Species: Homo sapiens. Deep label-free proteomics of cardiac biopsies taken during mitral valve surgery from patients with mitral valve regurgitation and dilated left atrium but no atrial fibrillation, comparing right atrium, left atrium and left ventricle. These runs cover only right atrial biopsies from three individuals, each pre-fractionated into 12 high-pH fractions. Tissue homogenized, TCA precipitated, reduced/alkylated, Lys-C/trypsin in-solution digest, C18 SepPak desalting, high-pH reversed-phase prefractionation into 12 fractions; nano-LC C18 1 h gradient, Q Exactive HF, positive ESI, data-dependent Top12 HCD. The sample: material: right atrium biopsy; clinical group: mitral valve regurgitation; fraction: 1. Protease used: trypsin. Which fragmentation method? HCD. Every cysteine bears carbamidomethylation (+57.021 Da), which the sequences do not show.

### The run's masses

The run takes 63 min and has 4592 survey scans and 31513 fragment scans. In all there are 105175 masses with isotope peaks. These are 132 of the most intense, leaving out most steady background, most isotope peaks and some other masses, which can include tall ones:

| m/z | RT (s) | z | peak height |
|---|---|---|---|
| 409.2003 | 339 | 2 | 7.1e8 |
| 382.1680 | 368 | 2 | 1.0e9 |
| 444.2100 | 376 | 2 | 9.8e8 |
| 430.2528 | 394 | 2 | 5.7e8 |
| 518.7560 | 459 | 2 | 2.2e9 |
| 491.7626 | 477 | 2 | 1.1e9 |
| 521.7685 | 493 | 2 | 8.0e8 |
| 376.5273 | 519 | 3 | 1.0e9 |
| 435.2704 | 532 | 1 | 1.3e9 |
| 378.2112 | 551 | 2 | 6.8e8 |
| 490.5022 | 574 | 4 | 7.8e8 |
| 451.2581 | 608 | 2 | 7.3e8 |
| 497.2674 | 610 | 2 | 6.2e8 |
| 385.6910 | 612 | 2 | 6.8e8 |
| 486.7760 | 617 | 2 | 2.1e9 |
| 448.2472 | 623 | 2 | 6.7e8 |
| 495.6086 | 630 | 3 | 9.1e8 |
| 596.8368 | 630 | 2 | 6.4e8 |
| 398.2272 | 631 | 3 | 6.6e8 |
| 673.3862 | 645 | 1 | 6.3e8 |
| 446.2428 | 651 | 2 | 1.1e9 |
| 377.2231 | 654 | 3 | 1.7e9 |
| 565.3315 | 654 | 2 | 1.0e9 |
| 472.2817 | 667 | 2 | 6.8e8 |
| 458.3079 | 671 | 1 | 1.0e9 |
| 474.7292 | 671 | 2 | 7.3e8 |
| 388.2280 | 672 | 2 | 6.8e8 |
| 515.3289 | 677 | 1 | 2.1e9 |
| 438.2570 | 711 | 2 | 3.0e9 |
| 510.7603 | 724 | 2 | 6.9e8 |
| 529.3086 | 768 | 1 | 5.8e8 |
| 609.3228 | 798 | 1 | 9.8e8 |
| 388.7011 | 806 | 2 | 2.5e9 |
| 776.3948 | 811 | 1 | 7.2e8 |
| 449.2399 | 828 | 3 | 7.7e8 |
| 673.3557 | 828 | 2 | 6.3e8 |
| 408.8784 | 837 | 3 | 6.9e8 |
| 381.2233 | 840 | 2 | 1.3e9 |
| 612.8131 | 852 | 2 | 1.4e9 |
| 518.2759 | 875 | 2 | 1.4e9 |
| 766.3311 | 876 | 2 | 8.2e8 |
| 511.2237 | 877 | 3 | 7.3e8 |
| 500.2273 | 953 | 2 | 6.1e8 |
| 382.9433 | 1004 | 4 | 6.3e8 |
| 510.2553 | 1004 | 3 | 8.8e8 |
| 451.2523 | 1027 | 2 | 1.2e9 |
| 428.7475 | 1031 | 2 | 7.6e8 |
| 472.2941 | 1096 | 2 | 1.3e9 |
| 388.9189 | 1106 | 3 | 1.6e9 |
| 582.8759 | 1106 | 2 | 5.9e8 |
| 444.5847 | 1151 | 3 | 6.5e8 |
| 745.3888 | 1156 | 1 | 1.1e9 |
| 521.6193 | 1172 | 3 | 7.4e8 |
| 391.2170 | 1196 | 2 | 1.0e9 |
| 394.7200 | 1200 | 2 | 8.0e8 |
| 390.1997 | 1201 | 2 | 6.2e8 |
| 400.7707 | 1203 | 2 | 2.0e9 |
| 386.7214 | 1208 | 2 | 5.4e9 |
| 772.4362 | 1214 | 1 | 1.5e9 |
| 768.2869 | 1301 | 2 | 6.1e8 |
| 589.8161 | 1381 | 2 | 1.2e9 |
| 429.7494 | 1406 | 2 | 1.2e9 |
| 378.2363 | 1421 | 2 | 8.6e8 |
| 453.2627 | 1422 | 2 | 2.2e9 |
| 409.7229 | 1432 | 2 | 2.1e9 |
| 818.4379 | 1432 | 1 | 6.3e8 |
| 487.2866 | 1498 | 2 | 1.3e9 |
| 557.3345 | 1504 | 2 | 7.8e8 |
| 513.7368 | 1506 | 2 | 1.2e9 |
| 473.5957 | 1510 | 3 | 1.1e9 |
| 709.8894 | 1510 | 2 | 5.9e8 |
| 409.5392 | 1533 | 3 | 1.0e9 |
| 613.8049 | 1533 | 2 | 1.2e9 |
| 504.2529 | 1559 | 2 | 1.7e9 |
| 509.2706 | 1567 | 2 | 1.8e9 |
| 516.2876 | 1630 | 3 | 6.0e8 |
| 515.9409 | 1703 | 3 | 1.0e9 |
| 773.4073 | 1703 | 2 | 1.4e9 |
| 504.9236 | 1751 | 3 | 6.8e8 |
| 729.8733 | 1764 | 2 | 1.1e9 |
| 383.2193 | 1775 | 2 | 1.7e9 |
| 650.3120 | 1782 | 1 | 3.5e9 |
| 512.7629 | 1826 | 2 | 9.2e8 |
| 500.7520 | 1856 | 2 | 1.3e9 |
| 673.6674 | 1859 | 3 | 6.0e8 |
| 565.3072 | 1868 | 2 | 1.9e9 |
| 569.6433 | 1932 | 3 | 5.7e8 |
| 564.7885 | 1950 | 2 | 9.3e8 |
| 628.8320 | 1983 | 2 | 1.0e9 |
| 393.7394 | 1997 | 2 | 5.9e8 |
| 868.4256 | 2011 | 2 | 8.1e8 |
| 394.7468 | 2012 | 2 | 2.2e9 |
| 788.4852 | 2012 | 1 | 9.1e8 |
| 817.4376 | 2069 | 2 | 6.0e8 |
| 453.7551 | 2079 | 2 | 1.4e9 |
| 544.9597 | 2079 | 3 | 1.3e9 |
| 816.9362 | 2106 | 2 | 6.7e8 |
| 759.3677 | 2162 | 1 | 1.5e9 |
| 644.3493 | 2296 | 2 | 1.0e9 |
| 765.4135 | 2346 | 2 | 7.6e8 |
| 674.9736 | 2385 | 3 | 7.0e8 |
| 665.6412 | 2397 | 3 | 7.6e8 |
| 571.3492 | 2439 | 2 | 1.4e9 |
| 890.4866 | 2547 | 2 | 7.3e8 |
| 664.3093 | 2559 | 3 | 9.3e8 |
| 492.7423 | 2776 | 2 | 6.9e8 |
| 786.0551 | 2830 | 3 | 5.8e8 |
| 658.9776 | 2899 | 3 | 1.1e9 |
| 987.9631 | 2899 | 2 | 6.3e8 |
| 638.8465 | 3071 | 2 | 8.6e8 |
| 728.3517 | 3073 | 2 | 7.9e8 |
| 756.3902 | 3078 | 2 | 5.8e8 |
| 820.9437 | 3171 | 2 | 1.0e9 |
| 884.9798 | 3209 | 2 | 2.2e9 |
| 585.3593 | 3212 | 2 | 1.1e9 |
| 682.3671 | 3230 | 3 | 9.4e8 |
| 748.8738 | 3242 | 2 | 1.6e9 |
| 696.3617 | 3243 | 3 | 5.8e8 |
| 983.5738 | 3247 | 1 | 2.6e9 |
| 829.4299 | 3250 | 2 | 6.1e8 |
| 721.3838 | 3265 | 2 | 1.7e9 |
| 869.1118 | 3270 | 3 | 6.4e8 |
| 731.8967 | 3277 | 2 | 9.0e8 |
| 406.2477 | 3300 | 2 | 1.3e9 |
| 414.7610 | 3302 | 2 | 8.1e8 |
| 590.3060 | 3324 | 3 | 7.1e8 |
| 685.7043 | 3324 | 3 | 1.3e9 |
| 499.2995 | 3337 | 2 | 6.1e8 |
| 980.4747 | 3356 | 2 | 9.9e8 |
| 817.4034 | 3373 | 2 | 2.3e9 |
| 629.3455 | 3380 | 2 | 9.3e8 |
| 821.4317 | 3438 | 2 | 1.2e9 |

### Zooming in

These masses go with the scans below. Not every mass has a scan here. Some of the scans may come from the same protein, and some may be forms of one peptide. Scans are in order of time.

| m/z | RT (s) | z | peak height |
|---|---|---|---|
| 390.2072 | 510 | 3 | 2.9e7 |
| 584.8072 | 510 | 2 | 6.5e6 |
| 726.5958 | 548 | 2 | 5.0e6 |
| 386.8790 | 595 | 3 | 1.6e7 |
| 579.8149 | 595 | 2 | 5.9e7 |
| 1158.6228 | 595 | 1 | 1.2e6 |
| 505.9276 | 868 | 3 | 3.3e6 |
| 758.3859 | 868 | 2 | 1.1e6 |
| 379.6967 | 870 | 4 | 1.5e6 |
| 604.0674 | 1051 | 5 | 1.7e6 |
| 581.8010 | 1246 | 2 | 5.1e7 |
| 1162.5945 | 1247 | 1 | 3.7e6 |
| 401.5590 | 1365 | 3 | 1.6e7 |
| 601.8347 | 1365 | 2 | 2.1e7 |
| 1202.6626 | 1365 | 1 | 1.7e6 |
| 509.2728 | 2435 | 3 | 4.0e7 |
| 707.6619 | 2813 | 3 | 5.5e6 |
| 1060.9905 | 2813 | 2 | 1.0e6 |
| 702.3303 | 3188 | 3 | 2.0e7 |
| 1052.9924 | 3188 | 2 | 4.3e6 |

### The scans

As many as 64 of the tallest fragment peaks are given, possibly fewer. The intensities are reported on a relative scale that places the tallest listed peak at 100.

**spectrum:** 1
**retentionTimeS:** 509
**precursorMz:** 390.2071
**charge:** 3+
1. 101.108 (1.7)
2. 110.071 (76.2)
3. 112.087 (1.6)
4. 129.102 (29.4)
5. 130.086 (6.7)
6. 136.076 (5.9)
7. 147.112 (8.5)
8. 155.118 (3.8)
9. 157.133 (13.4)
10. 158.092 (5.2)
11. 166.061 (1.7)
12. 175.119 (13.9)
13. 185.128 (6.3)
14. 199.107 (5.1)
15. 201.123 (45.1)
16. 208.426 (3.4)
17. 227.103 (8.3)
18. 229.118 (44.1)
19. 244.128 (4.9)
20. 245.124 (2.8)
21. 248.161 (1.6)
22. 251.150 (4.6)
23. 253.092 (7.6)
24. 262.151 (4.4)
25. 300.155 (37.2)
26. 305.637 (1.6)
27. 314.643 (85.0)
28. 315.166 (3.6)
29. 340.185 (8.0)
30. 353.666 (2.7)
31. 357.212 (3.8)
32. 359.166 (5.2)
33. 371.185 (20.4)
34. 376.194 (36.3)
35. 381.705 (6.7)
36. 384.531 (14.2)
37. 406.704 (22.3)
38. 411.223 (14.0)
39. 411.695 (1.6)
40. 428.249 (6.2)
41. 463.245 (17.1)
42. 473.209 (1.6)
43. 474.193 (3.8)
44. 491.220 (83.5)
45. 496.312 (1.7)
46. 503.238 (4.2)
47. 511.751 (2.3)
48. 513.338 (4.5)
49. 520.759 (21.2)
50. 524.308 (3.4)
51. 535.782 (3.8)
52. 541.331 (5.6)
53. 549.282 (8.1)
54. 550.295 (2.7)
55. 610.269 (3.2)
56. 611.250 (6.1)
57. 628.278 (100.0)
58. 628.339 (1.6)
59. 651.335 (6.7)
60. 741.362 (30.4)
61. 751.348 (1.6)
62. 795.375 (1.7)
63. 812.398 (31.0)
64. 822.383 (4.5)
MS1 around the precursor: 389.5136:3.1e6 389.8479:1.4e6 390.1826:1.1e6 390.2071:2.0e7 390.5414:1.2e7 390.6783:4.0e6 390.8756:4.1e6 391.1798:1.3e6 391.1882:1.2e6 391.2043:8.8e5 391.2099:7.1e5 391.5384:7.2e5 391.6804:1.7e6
Annotated peaks: 175.119 y1 +R, 262.151 y2 +S, 376.194 y3 +N, 491.220 y4 +D, 628.278 y5 +H, 314.643 y5++, 741.362 y6 +I, 371.185 y6++, 812.398 y7 +A, 406.704 y7++, 463.245 y8++ +L, 520.759 y9++ +D, 244.128 b2 +KD, 357.212 b3 +L, 428.249 b4 +A, 541.331 b5 +I, 158.092 y1-NH3, 245.124 y2-NH3, 359.166 y3-NH3, 473.209 y4-H2O, 474.193 y4-NH3, 610.269 y5-H2O, 611.250 y5-NH3, 305.637 y5-H2O++, 795.375 y7-NH3, 511.751 y9-H2O++, 227.103 b2-NH3, 340.185 b3-NH3, 411.223 b4-NH3, 524.308 b5-NH3, 101.108 a1, 513.338 a5, 384.531 p-NH3+++, 157.133 internal LA-CO, 185.128 internal LA, 201.123 internal DL-CO, 229.118 internal DL, 251.150 internal IH, 253.092 internal HD, 300.155 internal DLA, 110.071 immonium H, 112.087 immonium R-NH3
Suggested sequence: KDLAIHDNSR (confidence 99%)
Source protein: Protein unc-45 homolog B (UNC45B, Q8IWX7)

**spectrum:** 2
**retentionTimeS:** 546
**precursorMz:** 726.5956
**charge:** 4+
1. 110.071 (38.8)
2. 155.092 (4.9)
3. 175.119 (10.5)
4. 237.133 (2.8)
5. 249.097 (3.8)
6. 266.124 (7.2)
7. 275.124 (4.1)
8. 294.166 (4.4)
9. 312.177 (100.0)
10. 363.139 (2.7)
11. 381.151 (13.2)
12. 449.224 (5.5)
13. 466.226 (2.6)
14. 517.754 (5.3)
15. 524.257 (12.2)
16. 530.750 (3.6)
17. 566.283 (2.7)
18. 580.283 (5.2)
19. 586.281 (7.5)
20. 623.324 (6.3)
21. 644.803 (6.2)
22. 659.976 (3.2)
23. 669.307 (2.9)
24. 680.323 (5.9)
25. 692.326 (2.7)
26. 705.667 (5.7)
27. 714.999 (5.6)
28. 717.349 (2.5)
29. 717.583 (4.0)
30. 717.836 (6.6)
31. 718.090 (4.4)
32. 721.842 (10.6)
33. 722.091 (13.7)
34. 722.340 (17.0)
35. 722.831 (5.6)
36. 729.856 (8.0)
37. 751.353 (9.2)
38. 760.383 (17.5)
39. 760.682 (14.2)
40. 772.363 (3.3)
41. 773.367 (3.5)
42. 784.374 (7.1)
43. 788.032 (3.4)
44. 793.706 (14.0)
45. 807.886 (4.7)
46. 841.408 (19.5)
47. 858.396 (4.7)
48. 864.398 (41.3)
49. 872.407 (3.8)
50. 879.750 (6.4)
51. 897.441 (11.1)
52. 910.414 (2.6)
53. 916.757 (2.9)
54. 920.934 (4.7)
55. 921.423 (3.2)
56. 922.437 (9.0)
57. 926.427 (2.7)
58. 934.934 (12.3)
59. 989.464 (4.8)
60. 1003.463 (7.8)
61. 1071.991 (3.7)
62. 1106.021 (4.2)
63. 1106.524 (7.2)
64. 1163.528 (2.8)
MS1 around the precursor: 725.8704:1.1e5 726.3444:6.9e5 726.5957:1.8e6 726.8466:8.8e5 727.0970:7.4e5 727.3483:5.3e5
Annotated peaks: 175.119 y1 +R, 312.177 y2 +H, 524.257 y4 +PD, 623.324 y5 +V, 760.383 y6 +H, 897.441 y7 +H, 449.224 y7++, 517.754 y8++ +H, 586.281 y9++ +H, 722.831 y12++ +SGE, 772.363 y13++ +V, 807.886 y14++ +A, 872.407 y15++ +E, 841.408 y21+++, 879.750 y22+++ +D, 922.437 y23+++ +Q, 266.124 b2 +HQ, 381.151 b3 +D, 466.226 b7++, 530.750 b8++ +E, 580.283 b9++ +V, 644.803 b10++ +E, 680.323 b11++ +A, 729.856 b12++ +V, 773.367 b13++ +S, 934.934 b16++ +GEH, 1003.463 b17++ +H, 669.307 b17+++, 1071.991 b18++ +H, 714.999 b18+++, 760.682 b19+++ +H, 793.706 b20+++ +V, 864.398 b22+++ +PD, 294.166 y2-H2O, 1106.021 y19-H2O++, 1106.524 y19-NH3++, 249.097 b2-NH3, 363.139 b3-H2O, 926.427 b16-NH3++, 721.842 p-H2O++++, 722.091 p-NH3++++, 237.133 internal HV, 275.124 internal HH, 110.071 immonium H, 722.340 p-NH3++++ 13C
Suggested sequence: HQDHRKEEVEAVSGEHHHHVPDHR as its M+1 isotope (confidence 99%)
Source protein: Sarcoplasmic reticulum histidine-rich calcium-binding protein (HRC, P23327)

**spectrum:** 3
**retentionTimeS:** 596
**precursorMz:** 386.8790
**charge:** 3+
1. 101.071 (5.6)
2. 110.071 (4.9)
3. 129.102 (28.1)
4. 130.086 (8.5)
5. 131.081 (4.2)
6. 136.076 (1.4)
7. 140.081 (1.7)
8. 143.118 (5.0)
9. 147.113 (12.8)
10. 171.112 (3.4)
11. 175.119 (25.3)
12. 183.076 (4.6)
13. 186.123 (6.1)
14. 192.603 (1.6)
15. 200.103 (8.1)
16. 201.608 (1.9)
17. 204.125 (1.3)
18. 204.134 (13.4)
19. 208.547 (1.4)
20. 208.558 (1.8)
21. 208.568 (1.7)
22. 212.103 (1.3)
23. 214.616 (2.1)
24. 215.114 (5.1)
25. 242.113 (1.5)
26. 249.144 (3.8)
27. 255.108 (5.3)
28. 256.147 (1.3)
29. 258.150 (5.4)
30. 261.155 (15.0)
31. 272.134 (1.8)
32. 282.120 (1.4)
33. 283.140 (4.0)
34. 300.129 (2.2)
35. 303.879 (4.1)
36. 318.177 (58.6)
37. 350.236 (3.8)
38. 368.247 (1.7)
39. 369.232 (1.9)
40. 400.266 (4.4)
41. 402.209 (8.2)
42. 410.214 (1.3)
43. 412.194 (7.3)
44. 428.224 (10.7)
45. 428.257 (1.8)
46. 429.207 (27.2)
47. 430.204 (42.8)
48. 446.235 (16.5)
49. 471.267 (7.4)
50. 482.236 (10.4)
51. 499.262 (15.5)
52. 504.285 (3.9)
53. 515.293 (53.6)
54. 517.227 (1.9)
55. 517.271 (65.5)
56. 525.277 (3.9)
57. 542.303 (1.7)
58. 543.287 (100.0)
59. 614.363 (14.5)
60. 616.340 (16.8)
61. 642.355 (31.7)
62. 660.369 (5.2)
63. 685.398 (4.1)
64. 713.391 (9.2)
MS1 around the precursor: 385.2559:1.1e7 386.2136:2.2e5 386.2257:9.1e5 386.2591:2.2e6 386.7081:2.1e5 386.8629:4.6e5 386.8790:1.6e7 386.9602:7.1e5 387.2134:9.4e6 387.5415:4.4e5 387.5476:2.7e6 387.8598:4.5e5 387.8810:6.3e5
Annotated peaks: 147.113 y1 +K, 204.134 y2 +G, 261.155 y3 +G, 131.081 y3++, 318.177 y4 +G, 446.235 y5 +Q, 517.271 y6 +A, 616.340 y7 +V, 272.134 b2 +DR, 430.204 b4 +GT, 543.287 b5 +I, 642.355 b6 +V, 713.391 b7 +A, 129.102 y1-H2O, 130.086 y1-NH3, 186.123 y2-H2O, 429.207 y5-NH3, 255.108 b2-NH3, 412.194 b4-H2O, 525.277 b5-H2O, 402.209 a4, 515.293 a5, 614.363 a6, 685.398 a7, 143.118 internal VA-CO, 171.112 internal VA, 200.103 internal AQ, 300.129 internal QGGG, 428.257 internal RGTI, 101.071 immonium Q
Suggested sequence: DRGTIVAQGGGK (confidence 99%)
Source protein: Protein unc-45 homolog B (UNC45B, Q8IWX7)

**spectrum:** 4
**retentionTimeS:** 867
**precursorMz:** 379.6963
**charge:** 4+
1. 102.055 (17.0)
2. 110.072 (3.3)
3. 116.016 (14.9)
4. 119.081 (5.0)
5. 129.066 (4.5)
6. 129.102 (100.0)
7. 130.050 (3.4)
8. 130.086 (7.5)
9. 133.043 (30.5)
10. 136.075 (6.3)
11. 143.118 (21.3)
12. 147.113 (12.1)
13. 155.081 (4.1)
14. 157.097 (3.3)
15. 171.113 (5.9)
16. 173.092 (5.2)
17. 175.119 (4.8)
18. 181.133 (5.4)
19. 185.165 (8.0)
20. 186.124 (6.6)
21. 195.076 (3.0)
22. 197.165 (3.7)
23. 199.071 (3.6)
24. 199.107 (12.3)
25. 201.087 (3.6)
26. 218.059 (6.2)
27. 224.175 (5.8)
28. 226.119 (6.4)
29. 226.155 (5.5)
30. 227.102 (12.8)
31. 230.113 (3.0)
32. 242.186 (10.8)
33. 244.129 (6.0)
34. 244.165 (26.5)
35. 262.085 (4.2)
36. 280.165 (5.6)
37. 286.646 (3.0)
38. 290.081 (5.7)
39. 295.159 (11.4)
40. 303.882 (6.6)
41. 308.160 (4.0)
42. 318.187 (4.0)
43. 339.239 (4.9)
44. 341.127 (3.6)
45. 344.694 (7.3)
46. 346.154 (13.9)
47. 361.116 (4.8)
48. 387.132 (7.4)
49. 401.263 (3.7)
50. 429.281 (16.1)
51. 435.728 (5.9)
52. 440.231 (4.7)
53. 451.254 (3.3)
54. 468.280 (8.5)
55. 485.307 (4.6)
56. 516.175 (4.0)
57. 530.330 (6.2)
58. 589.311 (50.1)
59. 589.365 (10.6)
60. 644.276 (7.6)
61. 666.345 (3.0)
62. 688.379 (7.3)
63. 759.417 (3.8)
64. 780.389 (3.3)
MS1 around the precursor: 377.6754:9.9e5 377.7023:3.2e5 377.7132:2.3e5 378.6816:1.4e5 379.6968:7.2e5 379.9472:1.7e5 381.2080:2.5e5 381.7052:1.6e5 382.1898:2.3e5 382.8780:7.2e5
Annotated peaks: 147.113 y1 +K, 244.165 y2 +P, 429.281 y4 +GK, 589.311 y5 +C, 295.159 y5++, 688.379 y6 +V, 344.694 y6++, 759.417 y7 +A, 242.186 b2 +KL, 339.239 b3 +P, 468.280 b4 +E, 129.102 y1-H2O, 130.086 y1-NH3, 226.155 y2-H2O, 286.646 y5-NH3++, 435.728 y8-H2O++, 224.175 b2-H2O, 451.254 b4-NH3, 346.154 internal CGK, 361.116 internal CEA, 387.132 internal PEC, 516.175 internal PECE, 102.055 immonium E, 133.043 immonium C(cam)
Suggested sequence: KLPECEAVCGKPK (confidence 99%)
Source protein: Haptoglobin (HP, P00738) (or a close relative)

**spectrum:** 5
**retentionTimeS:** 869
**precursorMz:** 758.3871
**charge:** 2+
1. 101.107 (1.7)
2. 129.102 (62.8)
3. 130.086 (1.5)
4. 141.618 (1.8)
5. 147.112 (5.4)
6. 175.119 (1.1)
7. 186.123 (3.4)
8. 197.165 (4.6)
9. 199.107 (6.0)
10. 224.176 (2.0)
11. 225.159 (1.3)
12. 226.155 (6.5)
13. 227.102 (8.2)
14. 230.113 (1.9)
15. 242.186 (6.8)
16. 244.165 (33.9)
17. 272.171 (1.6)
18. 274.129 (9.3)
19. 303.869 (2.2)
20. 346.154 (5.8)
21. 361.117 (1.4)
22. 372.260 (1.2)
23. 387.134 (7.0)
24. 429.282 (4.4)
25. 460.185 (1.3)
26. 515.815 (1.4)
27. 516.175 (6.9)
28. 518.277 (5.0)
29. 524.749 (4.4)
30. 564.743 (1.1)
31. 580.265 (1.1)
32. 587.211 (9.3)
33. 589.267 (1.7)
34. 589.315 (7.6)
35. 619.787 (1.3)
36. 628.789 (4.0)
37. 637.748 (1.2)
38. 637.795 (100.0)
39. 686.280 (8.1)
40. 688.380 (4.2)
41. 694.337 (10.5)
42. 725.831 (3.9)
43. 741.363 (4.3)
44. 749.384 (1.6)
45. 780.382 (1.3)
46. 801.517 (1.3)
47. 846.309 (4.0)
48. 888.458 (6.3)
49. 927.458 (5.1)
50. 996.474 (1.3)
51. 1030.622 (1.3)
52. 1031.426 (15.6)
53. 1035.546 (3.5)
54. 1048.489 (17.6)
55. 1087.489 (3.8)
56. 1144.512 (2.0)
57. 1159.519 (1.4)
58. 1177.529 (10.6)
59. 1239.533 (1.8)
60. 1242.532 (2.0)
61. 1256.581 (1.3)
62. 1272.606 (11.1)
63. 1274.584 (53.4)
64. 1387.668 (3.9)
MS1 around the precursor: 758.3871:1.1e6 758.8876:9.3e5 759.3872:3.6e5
The same neutral mass as scan 4, at another charge and at about the same time. Shared peaks include scan 4's b2, y1, y2, y4, y5 and y6.
Annotated peaks: 147.112 y1 +K, 244.165 y2 +P, 372.260 y3 +K, 429.282 y4 +G, 589.315 y5 +C, 688.380 y6 +V, 888.458 y8 +EA, 1048.489 y9 +C, 524.749 y9++, 1177.529 y10 +E, 589.267 y10++, 1274.584 y11 +P, 637.795 y11++, 1387.668 y12 +L, 694.337 y12++, 242.186 b2 +KL, 927.458 b8, 1087.489 b9 +C, 1144.512 b10 +G, 1272.606 b11 +K, 129.102 y1-H2O, 130.086 y1-NH3, 226.155 y2-H2O, 1159.519 y10-H2O, 580.265 y10-H2O++, 1256.581 y11-H2O, 628.789 y11-H2O++, 224.176 b2-H2O, 225.159 b2-NH3, 101.107 a1, 749.384 p-H2O++, 186.123 internal GK, 199.107 internal PE-CO, 227.102 internal PE, 346.154 internal CGK, 361.117 internal CEA, 387.134 internal PEC, 460.185 internal CEAV, 516.175 internal PECE, 587.211 internal PECEA, 686.280 internal PECEAV
Suggested sequence: KLPECEAVCGKPK (confidence 99%)
Source protein: Haptoglobin (HP, P00738) (or a close relative)

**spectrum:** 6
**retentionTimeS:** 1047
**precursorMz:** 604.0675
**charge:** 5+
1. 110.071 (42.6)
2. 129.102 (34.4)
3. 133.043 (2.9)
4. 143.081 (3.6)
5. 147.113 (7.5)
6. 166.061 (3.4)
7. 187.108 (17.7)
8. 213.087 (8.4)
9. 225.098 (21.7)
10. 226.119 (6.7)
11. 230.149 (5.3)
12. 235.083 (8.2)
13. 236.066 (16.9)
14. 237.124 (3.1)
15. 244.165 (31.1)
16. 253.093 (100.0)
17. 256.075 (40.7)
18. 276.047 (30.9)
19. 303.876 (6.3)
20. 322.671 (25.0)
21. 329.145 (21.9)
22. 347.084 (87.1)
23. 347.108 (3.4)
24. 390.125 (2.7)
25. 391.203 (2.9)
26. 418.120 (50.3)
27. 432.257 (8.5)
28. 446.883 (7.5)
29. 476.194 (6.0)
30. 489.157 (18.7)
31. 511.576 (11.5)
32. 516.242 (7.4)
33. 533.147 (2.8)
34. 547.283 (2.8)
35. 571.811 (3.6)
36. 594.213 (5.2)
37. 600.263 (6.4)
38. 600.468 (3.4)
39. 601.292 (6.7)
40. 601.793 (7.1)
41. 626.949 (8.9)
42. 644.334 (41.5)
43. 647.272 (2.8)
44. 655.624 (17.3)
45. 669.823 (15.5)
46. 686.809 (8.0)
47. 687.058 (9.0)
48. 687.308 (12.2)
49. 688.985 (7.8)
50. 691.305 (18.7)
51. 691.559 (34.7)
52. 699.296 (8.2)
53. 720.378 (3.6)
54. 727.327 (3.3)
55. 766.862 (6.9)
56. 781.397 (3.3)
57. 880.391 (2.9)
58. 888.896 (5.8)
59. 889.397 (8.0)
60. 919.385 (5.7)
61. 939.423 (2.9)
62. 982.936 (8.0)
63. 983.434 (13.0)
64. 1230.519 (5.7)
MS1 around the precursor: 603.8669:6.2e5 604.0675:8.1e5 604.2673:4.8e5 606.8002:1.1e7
Annotated peaks: 147.113 y1 +K, 432.257 y3 +RE, 547.283 y4 +D, 644.334 y5 +P, 322.671 y5++, 781.397 y6 +H, 391.203 y6++, 601.292 y9++ +FWS, 669.823 y10++ +H, 446.883 y10+++, 766.862 y12++ +GH, 511.576 y12+++, 888.896 y14++ +EN(+0.98), 939.423 y15++ +T, 982.936 y16++ +S, 655.624 y16+++, 253.093 b2 +DH, 594.213 b5 +PDE, 476.194 b8++ +NKD, 129.102 y1-H2O, 880.391 y14-NH3++, 235.083 b2-H2O, 225.098 a2, 600.263 p-NH3^5, 699.296 internal PDENKD, 110.071 immonium H, 600.468 p-NH3^5 13C, 601.793 y9++ 13C, 889.397 y14++ 13C, 983.434 y16++ 13C
Suggested sequence: DHPDENKDVSTEN(+0.98)GHHFWSHPDREK as its M+2 isotope (confidence 90%)
Source protein: Sarcoplasmic reticulum histidine-rich calcium-binding protein (HRC, P23327)

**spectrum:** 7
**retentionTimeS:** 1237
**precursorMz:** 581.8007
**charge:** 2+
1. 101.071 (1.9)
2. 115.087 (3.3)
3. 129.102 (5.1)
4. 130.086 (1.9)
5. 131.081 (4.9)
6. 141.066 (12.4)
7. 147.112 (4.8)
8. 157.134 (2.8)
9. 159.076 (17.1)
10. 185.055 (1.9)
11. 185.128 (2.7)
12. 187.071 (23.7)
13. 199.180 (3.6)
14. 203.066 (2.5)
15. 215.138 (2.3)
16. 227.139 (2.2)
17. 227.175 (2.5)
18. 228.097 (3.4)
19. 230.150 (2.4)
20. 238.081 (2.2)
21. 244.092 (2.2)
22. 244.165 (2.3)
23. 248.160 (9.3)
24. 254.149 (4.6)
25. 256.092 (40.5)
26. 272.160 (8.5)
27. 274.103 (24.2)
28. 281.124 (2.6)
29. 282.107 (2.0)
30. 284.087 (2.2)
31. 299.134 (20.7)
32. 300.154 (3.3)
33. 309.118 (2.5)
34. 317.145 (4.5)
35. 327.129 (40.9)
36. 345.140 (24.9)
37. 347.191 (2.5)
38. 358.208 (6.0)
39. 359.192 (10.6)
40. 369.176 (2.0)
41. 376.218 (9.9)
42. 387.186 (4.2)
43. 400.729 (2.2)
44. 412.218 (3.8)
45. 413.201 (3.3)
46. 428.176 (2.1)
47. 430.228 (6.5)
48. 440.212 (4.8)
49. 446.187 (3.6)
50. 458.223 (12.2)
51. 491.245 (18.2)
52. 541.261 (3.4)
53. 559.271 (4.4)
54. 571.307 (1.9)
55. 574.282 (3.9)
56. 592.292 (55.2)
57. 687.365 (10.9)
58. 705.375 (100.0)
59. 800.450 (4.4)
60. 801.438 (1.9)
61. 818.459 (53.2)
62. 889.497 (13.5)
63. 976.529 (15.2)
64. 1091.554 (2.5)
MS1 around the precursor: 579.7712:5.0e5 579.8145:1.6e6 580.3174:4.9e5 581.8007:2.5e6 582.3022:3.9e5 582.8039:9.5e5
Annotated peaks: 147.112 y1 +K, 248.160 y2 +T, 376.218 y3 +Q, 491.245 y4 +D, 592.292 y5 +T, 705.375 y6 +L, 818.459 y7 +I, 889.497 y8 +A, 976.529 y9 +S, 1091.554 y10 +D, 187.071 b2 +AD, 274.103 b3 +S, 345.140 b4 +A, 458.223 b5 +I, 571.307 b6 +L, 129.102 y1-H2O, 130.086 y1-NH3, 230.150 y2-H2O, 358.208 y3-H2O, 359.192 y3-NH3, 574.282 y5-H2O, 687.365 y6-H2O, 800.450 y7-H2O, 801.438 y7-NH3, 400.729 y7-H2O++, 256.092 b3-H2O, 327.129 b4-H2O, 440.212 b5-H2O, 159.076 a2, 317.145 a4, 430.228 a5, 157.134 internal AI-CO, 185.055 internal DS-H2O, 185.128 internal AI, 199.180 internal IL-CO, 203.066 internal DS, 215.138 internal LT, 227.175 internal IL, 244.092 internal DQ, 254.149 internal SAI-H2O, 272.160 internal SAI, 387.186 internal DSAI, 446.187 internal TDQT, 101.071 immonium Q
Suggested sequence: ADSAILTDQTK (confidence 99%)
Source protein: Protein unc-45 homolog B (UNC45B, Q8IWX7)

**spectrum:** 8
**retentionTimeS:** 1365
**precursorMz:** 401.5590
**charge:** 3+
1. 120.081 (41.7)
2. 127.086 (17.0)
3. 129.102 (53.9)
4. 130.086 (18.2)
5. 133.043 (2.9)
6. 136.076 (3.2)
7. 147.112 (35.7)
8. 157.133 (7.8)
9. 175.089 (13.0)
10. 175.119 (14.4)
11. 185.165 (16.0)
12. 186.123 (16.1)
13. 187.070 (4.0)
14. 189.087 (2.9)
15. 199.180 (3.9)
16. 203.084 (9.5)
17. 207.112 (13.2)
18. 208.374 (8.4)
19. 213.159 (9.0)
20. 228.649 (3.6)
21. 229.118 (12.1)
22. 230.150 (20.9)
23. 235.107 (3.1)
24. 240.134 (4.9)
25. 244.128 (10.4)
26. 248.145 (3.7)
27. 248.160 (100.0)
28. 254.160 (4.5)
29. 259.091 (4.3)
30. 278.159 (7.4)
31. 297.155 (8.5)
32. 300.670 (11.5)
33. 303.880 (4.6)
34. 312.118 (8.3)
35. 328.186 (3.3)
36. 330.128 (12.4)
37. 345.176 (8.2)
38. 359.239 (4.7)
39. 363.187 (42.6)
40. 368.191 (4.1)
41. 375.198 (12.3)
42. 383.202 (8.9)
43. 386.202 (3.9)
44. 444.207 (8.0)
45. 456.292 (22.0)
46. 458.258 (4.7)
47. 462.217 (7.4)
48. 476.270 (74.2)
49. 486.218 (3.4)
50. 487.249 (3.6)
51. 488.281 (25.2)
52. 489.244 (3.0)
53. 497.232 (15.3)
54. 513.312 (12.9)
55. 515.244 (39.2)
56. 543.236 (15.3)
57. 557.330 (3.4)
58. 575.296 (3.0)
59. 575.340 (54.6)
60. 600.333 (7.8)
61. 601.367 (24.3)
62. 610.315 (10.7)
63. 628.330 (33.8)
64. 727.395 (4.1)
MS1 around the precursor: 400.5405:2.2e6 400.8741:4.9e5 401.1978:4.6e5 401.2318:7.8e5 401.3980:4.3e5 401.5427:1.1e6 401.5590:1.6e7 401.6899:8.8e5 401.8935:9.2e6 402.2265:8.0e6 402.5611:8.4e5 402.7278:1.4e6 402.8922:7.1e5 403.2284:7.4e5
Annotated peaks: 147.112 y1 +K, 248.160 y2 +T, 363.187 y3 +D, 476.270 y4 +L, 575.340 y5 +V, 186.123 b2 +GK, 444.207 b4 +EE, 515.244 b5 +A, 628.330 b6 +L, 727.395 b7 +V, 129.102 y1-H2O, 130.086 y1-NH3, 230.150 y2-H2O, 345.176 y3-H2O, 458.258 y4-H2O, 557.330 y5-H2O, 297.155 b3-H2O, 497.232 b5-H2O, 610.315 b6-H2O, 487.249 a5, 600.333 a6, 185.165 internal LV-CO, 213.159 internal LV, 229.118 internal LD, 259.091 internal EE, 312.118 internal EEA-H2O, 328.186 internal VLD, 330.128 internal EEA
Suggested sequence: GKEEALVLDTK (confidence 99%)
Source protein: Protein unc-45 homolog B (UNC45B, Q8IWX7)

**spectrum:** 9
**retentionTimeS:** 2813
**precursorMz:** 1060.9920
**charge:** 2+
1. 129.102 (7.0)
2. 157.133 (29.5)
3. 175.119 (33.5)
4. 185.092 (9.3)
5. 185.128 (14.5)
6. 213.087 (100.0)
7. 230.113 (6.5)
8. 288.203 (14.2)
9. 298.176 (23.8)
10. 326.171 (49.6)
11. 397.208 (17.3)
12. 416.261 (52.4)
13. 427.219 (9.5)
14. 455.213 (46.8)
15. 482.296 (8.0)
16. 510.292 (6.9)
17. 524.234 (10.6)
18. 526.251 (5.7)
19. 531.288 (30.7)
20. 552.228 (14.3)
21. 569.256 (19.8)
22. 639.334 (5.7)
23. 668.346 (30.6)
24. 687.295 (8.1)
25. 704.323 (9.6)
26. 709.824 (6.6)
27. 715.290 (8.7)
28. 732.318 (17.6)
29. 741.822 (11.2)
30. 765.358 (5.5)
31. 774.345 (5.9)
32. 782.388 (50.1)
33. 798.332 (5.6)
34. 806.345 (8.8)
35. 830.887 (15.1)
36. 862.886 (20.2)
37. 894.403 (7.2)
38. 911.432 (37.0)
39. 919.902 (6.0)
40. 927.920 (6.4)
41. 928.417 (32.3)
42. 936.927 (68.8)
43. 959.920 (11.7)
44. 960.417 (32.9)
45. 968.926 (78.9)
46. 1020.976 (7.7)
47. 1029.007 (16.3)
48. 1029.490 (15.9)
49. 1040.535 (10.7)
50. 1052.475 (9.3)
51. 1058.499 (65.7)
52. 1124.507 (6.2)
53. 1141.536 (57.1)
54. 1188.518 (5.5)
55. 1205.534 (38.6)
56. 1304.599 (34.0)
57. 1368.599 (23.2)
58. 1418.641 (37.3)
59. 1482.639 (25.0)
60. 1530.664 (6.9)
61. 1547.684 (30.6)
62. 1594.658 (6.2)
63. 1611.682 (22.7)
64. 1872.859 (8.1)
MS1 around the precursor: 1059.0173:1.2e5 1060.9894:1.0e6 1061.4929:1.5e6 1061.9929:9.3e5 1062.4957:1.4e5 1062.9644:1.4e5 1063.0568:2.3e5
Annotated peaks: 175.119 y1 +R, 288.203 y2 +L, 416.261 y3 +Q, 531.288 y4 +D, 668.346 y5 +H, 782.388 y6 +N, 911.432 y7 +E, 1058.499 y8 +F, 1205.534 y9 +M(+15.99), 1368.599 y10 +Y, 1482.639 y11 +N, 741.822 y11++, 1611.682 y12 +E, 806.345 y12++, 862.886 y13++ +I, 968.926 y15++ +PD, 185.128 b2 +AL, 397.208 b4 +PD, 510.292 b5 +I, 639.334 b6 +E, 765.358 y6-NH3, 894.403 y7-NH3, 1141.536 y9-CH4SO, 1188.518 y9-NH3, 1304.599 y10-CH4SO, 1418.641 y11-CH4SO, 709.824 y11-CH4SO++, 1547.684 y12-CH4SO, 1594.658 y12-NH3, 774.345 y12-CH4SO++, 830.887 y13-CH4SO++, 1872.859 y15-CH4SO, 936.927 y15-CH4SO++, 959.920 y15-H2O++, 960.417 y15-NH3++, 157.133 a2, 482.296 a5, 1052.475 p-NH3++, 185.092 internal PD-CO, 213.087 internal PD, 326.171 internal LPD, 455.213 internal PDIE, 569.256 internal PDIEN, 732.318 internal PDIENY
Suggested sequence: ALPDIENYM(+15.99)FENHDQLR (confidence 99%)
Source protein: Protein unc-45 homolog B (UNC45B, Q8IWX7)

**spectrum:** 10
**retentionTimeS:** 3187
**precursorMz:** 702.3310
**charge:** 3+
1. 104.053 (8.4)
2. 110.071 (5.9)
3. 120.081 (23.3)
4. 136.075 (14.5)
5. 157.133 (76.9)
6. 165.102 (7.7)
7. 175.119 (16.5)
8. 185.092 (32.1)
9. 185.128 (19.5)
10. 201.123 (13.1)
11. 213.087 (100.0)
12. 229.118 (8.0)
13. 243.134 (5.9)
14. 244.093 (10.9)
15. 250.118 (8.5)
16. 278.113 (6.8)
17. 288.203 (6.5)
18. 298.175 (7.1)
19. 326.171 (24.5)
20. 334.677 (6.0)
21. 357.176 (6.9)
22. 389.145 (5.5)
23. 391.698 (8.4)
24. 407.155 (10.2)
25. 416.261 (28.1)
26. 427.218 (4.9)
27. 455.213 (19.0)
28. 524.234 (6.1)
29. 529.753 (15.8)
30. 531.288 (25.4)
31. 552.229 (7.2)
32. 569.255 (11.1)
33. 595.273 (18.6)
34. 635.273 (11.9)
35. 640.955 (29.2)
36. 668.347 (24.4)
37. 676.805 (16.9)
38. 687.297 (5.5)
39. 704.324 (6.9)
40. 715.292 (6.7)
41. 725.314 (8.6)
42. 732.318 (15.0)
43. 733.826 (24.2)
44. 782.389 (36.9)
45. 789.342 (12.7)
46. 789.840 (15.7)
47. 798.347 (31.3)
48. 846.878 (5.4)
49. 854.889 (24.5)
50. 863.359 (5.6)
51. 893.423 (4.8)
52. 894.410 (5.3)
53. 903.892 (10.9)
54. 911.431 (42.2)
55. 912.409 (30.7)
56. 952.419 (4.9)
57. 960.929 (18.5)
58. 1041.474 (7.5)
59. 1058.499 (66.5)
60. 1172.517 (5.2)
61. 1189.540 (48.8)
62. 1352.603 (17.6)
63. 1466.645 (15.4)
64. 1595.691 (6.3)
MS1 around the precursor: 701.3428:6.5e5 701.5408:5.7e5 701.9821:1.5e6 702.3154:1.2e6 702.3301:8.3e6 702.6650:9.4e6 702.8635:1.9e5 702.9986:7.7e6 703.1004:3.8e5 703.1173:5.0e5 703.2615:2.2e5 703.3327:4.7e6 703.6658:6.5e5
Compared with scan 9, the neutral mass is about 16.00 Da lighter. Recurring here: that scan's y1, y2, y3, y4, y5, y6, y7 and y8. Shifted by that mass, divided by the ion's charge: scan 9's y9 to 1189.540, y10 to 1352.603, y11 to 1466.645, y11++ to 733.826, y12 to 1595.691.
Annotated peaks: 175.119 y1 +R, 288.203 y2 +L, 416.261 y3 +Q, 531.288 y4 +D, 668.347 y5 +H, 334.677 y5++, 782.389 y6 +N, 391.698 y6++, 911.431 y7 +E, 1058.499 y8 +F, 529.753 y8++, 1189.540 y9 +M, 595.273 y9++, 1352.603 y10 +Y, 676.805 y10++, 1466.645 y11 +N, 733.826 y11++, 1595.691 y12 +E, 798.347 y12++, 854.889 y13++ +I, 912.409 y14++ +D, 960.929 y15++ +P, 640.955 y15+++, 185.128 b2 +AL, 893.423 y7-H2O, 894.410 y7-NH3, 1041.474 y8-NH3, 1172.517 y9-NH3, 725.314 y11-NH3++, 789.342 y12-H2O++, 789.840 y12-NH3++, 903.892 y14-NH3++, 952.419 y15-NH3++, 157.133 a2, 185.092 internal PD-CO, 201.123 internal DI-CO, 213.087 internal PD, 229.118 internal DI, 243.134 internal IE, 244.093 internal EN, 250.118 internal NY-CO, 278.113 internal NY, 326.171 internal LPD, 357.176 internal IEN, 389.145 internal ENY-H2O, 407.155 internal ENY, 455.213 internal PDIE, 569.255 internal PDIEN, 732.318 internal PDIENY, 104.053 immonium M, 110.071 immonium H, 120.081 immonium F, 136.075 immonium Y
Suggested sequence: ALPDIENYMFENHDQLR (confidence 99%)
Source protein: Protein unc-45 homolog B (UNC45B, Q8IWX7)

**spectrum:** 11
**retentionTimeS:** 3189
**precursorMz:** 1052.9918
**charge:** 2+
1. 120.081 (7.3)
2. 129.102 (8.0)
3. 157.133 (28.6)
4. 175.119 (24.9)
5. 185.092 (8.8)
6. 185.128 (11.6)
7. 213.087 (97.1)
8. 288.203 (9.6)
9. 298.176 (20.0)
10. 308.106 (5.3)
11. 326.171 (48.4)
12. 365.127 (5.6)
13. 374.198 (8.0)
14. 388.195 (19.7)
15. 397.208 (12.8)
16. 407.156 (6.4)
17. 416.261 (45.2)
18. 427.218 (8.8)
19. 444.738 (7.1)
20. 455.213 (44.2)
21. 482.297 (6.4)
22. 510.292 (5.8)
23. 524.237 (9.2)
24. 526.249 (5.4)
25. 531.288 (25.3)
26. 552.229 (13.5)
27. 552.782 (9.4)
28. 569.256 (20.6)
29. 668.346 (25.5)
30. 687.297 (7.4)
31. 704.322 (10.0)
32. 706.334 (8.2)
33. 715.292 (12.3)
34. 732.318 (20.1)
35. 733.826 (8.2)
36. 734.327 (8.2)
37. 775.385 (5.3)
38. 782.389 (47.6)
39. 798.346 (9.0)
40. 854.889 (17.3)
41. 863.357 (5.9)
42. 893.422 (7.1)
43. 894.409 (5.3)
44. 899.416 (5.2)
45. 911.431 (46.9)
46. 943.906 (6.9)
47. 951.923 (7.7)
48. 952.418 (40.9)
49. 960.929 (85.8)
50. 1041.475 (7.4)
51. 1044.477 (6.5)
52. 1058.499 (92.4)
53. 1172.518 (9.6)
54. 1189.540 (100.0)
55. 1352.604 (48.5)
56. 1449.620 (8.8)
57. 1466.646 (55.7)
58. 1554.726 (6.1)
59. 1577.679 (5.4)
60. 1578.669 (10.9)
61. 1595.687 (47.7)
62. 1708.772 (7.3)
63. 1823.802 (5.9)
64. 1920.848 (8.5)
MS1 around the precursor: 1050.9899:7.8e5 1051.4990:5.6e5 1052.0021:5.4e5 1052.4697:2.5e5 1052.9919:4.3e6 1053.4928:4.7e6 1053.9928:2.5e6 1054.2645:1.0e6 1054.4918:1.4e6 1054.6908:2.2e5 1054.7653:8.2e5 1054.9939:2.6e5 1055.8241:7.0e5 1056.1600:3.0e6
Same neutral mass as scan 10, in a different charge state and at about the same time. Shared peaks include scan 10's y9, y10, y11, y11++, y12, y12++, y13++ and y15++.
Annotated peaks: 175.119 y1 +R, 288.203 y2 +L, 416.261 y3 +Q, 531.288 y4 +D, 668.346 y5 +H, 782.389 y6 +N, 911.431 y7 +E, 1058.499 y8 +F, 1189.540 y9 +M, 1352.604 y10 +Y, 1466.646 y11 +N, 733.826 y11++, 1595.687 y12 +E, 798.346 y12++, 1708.772 y13 +I, 854.889 y13++, 1823.802 y14 +D, 1920.848 y15 +P, 960.929 y15++, 185.128 b2 +AL, 397.208 b4 +PD, 510.292 b5 +I, 893.422 y7-H2O, 894.409 y7-NH3, 1041.475 y8-NH3, 1172.518 y9-NH3, 1449.620 y11-NH3, 1577.679 y12-H2O, 1578.669 y12-NH3, 951.923 y15-H2O++, 952.418 y15-NH3++, 899.416 b8-NH3, 157.133 a2, 482.297 a5, 1044.477 p-NH3++, 185.092 internal PD-CO, 213.087 internal PD, 326.171 internal LPD, 407.156 internal ENY, 455.213 internal PDIE, 569.256 internal PDIEN, 732.318 internal PDIENY, 120.081 immonium F, 734.327 y11++ 13C
Suggested sequence: ALPDIENYMFENHDQLR (confidence 99%)
Source protein: Protein unc-45 homolog B (UNC45B, Q8IWX7)

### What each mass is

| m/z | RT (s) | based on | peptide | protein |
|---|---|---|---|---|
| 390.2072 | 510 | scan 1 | KDLAIHDNSR | UNC45B |
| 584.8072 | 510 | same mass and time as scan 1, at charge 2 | KDLAIHDNSR | UNC45B |
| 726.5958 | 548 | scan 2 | HQDHRKEEVEAVSGEHHHHVPDHR as its M+1 isotope | HRC |
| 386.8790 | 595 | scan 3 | DRGTIVAQGGGK | UNC45B |
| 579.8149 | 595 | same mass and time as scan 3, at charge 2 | DRGTIVAQGGGK | UNC45B |
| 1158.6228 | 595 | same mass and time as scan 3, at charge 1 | DRGTIVAQGGGK | UNC45B |
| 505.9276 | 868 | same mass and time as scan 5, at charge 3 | KLPECEAVCGKPK | HP (or a close relative) |
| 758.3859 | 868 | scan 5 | KLPECEAVCGKPK | HP (or a close relative) |
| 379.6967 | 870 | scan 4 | KLPECEAVCGKPK | HP (or a close relative) |
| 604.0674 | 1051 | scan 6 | DHPDENKDVSTEN(+0.98)GHHFWSHPDREK as its M+2 isotope | HRC |
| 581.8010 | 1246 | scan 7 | ADSAILTDQTK | UNC45B |
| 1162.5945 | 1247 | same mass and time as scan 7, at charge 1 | ADSAILTDQTK | UNC45B |
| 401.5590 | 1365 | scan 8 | GKEEALVLDTK | UNC45B |
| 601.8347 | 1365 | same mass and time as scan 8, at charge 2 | GKEEALVLDTK | UNC45B |
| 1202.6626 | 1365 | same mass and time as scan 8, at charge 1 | GKEEALVLDTK | UNC45B |
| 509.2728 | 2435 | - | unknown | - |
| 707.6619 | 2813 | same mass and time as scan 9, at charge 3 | ALPDIENYM(+15.99)FENHDQLR | UNC45B |
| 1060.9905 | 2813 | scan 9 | ALPDIENYM(+15.99)FENHDQLR | UNC45B |
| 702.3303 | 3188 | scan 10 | ALPDIENYMFENHDQLR | UNC45B |
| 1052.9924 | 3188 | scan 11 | ALPDIENYMFENHDQLR | UNC45B |

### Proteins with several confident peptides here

- Scans 1, 3, 7, 8, 9, 10 and 11: 5 peptides of Protein unc-45 homolog B (UNC45B, Q8IWX7). These scans cover residues 262-272, 310-319, 640-650, 666-677 and 762-778 of its 931 residues.
- Scans 2 and 6: 2 peptides of Sarcoplasmic reticulum histidine-rich calcium-binding protein (HRC, P23327). These scans cover residues 66-90 and 321-344 of its 699 residues.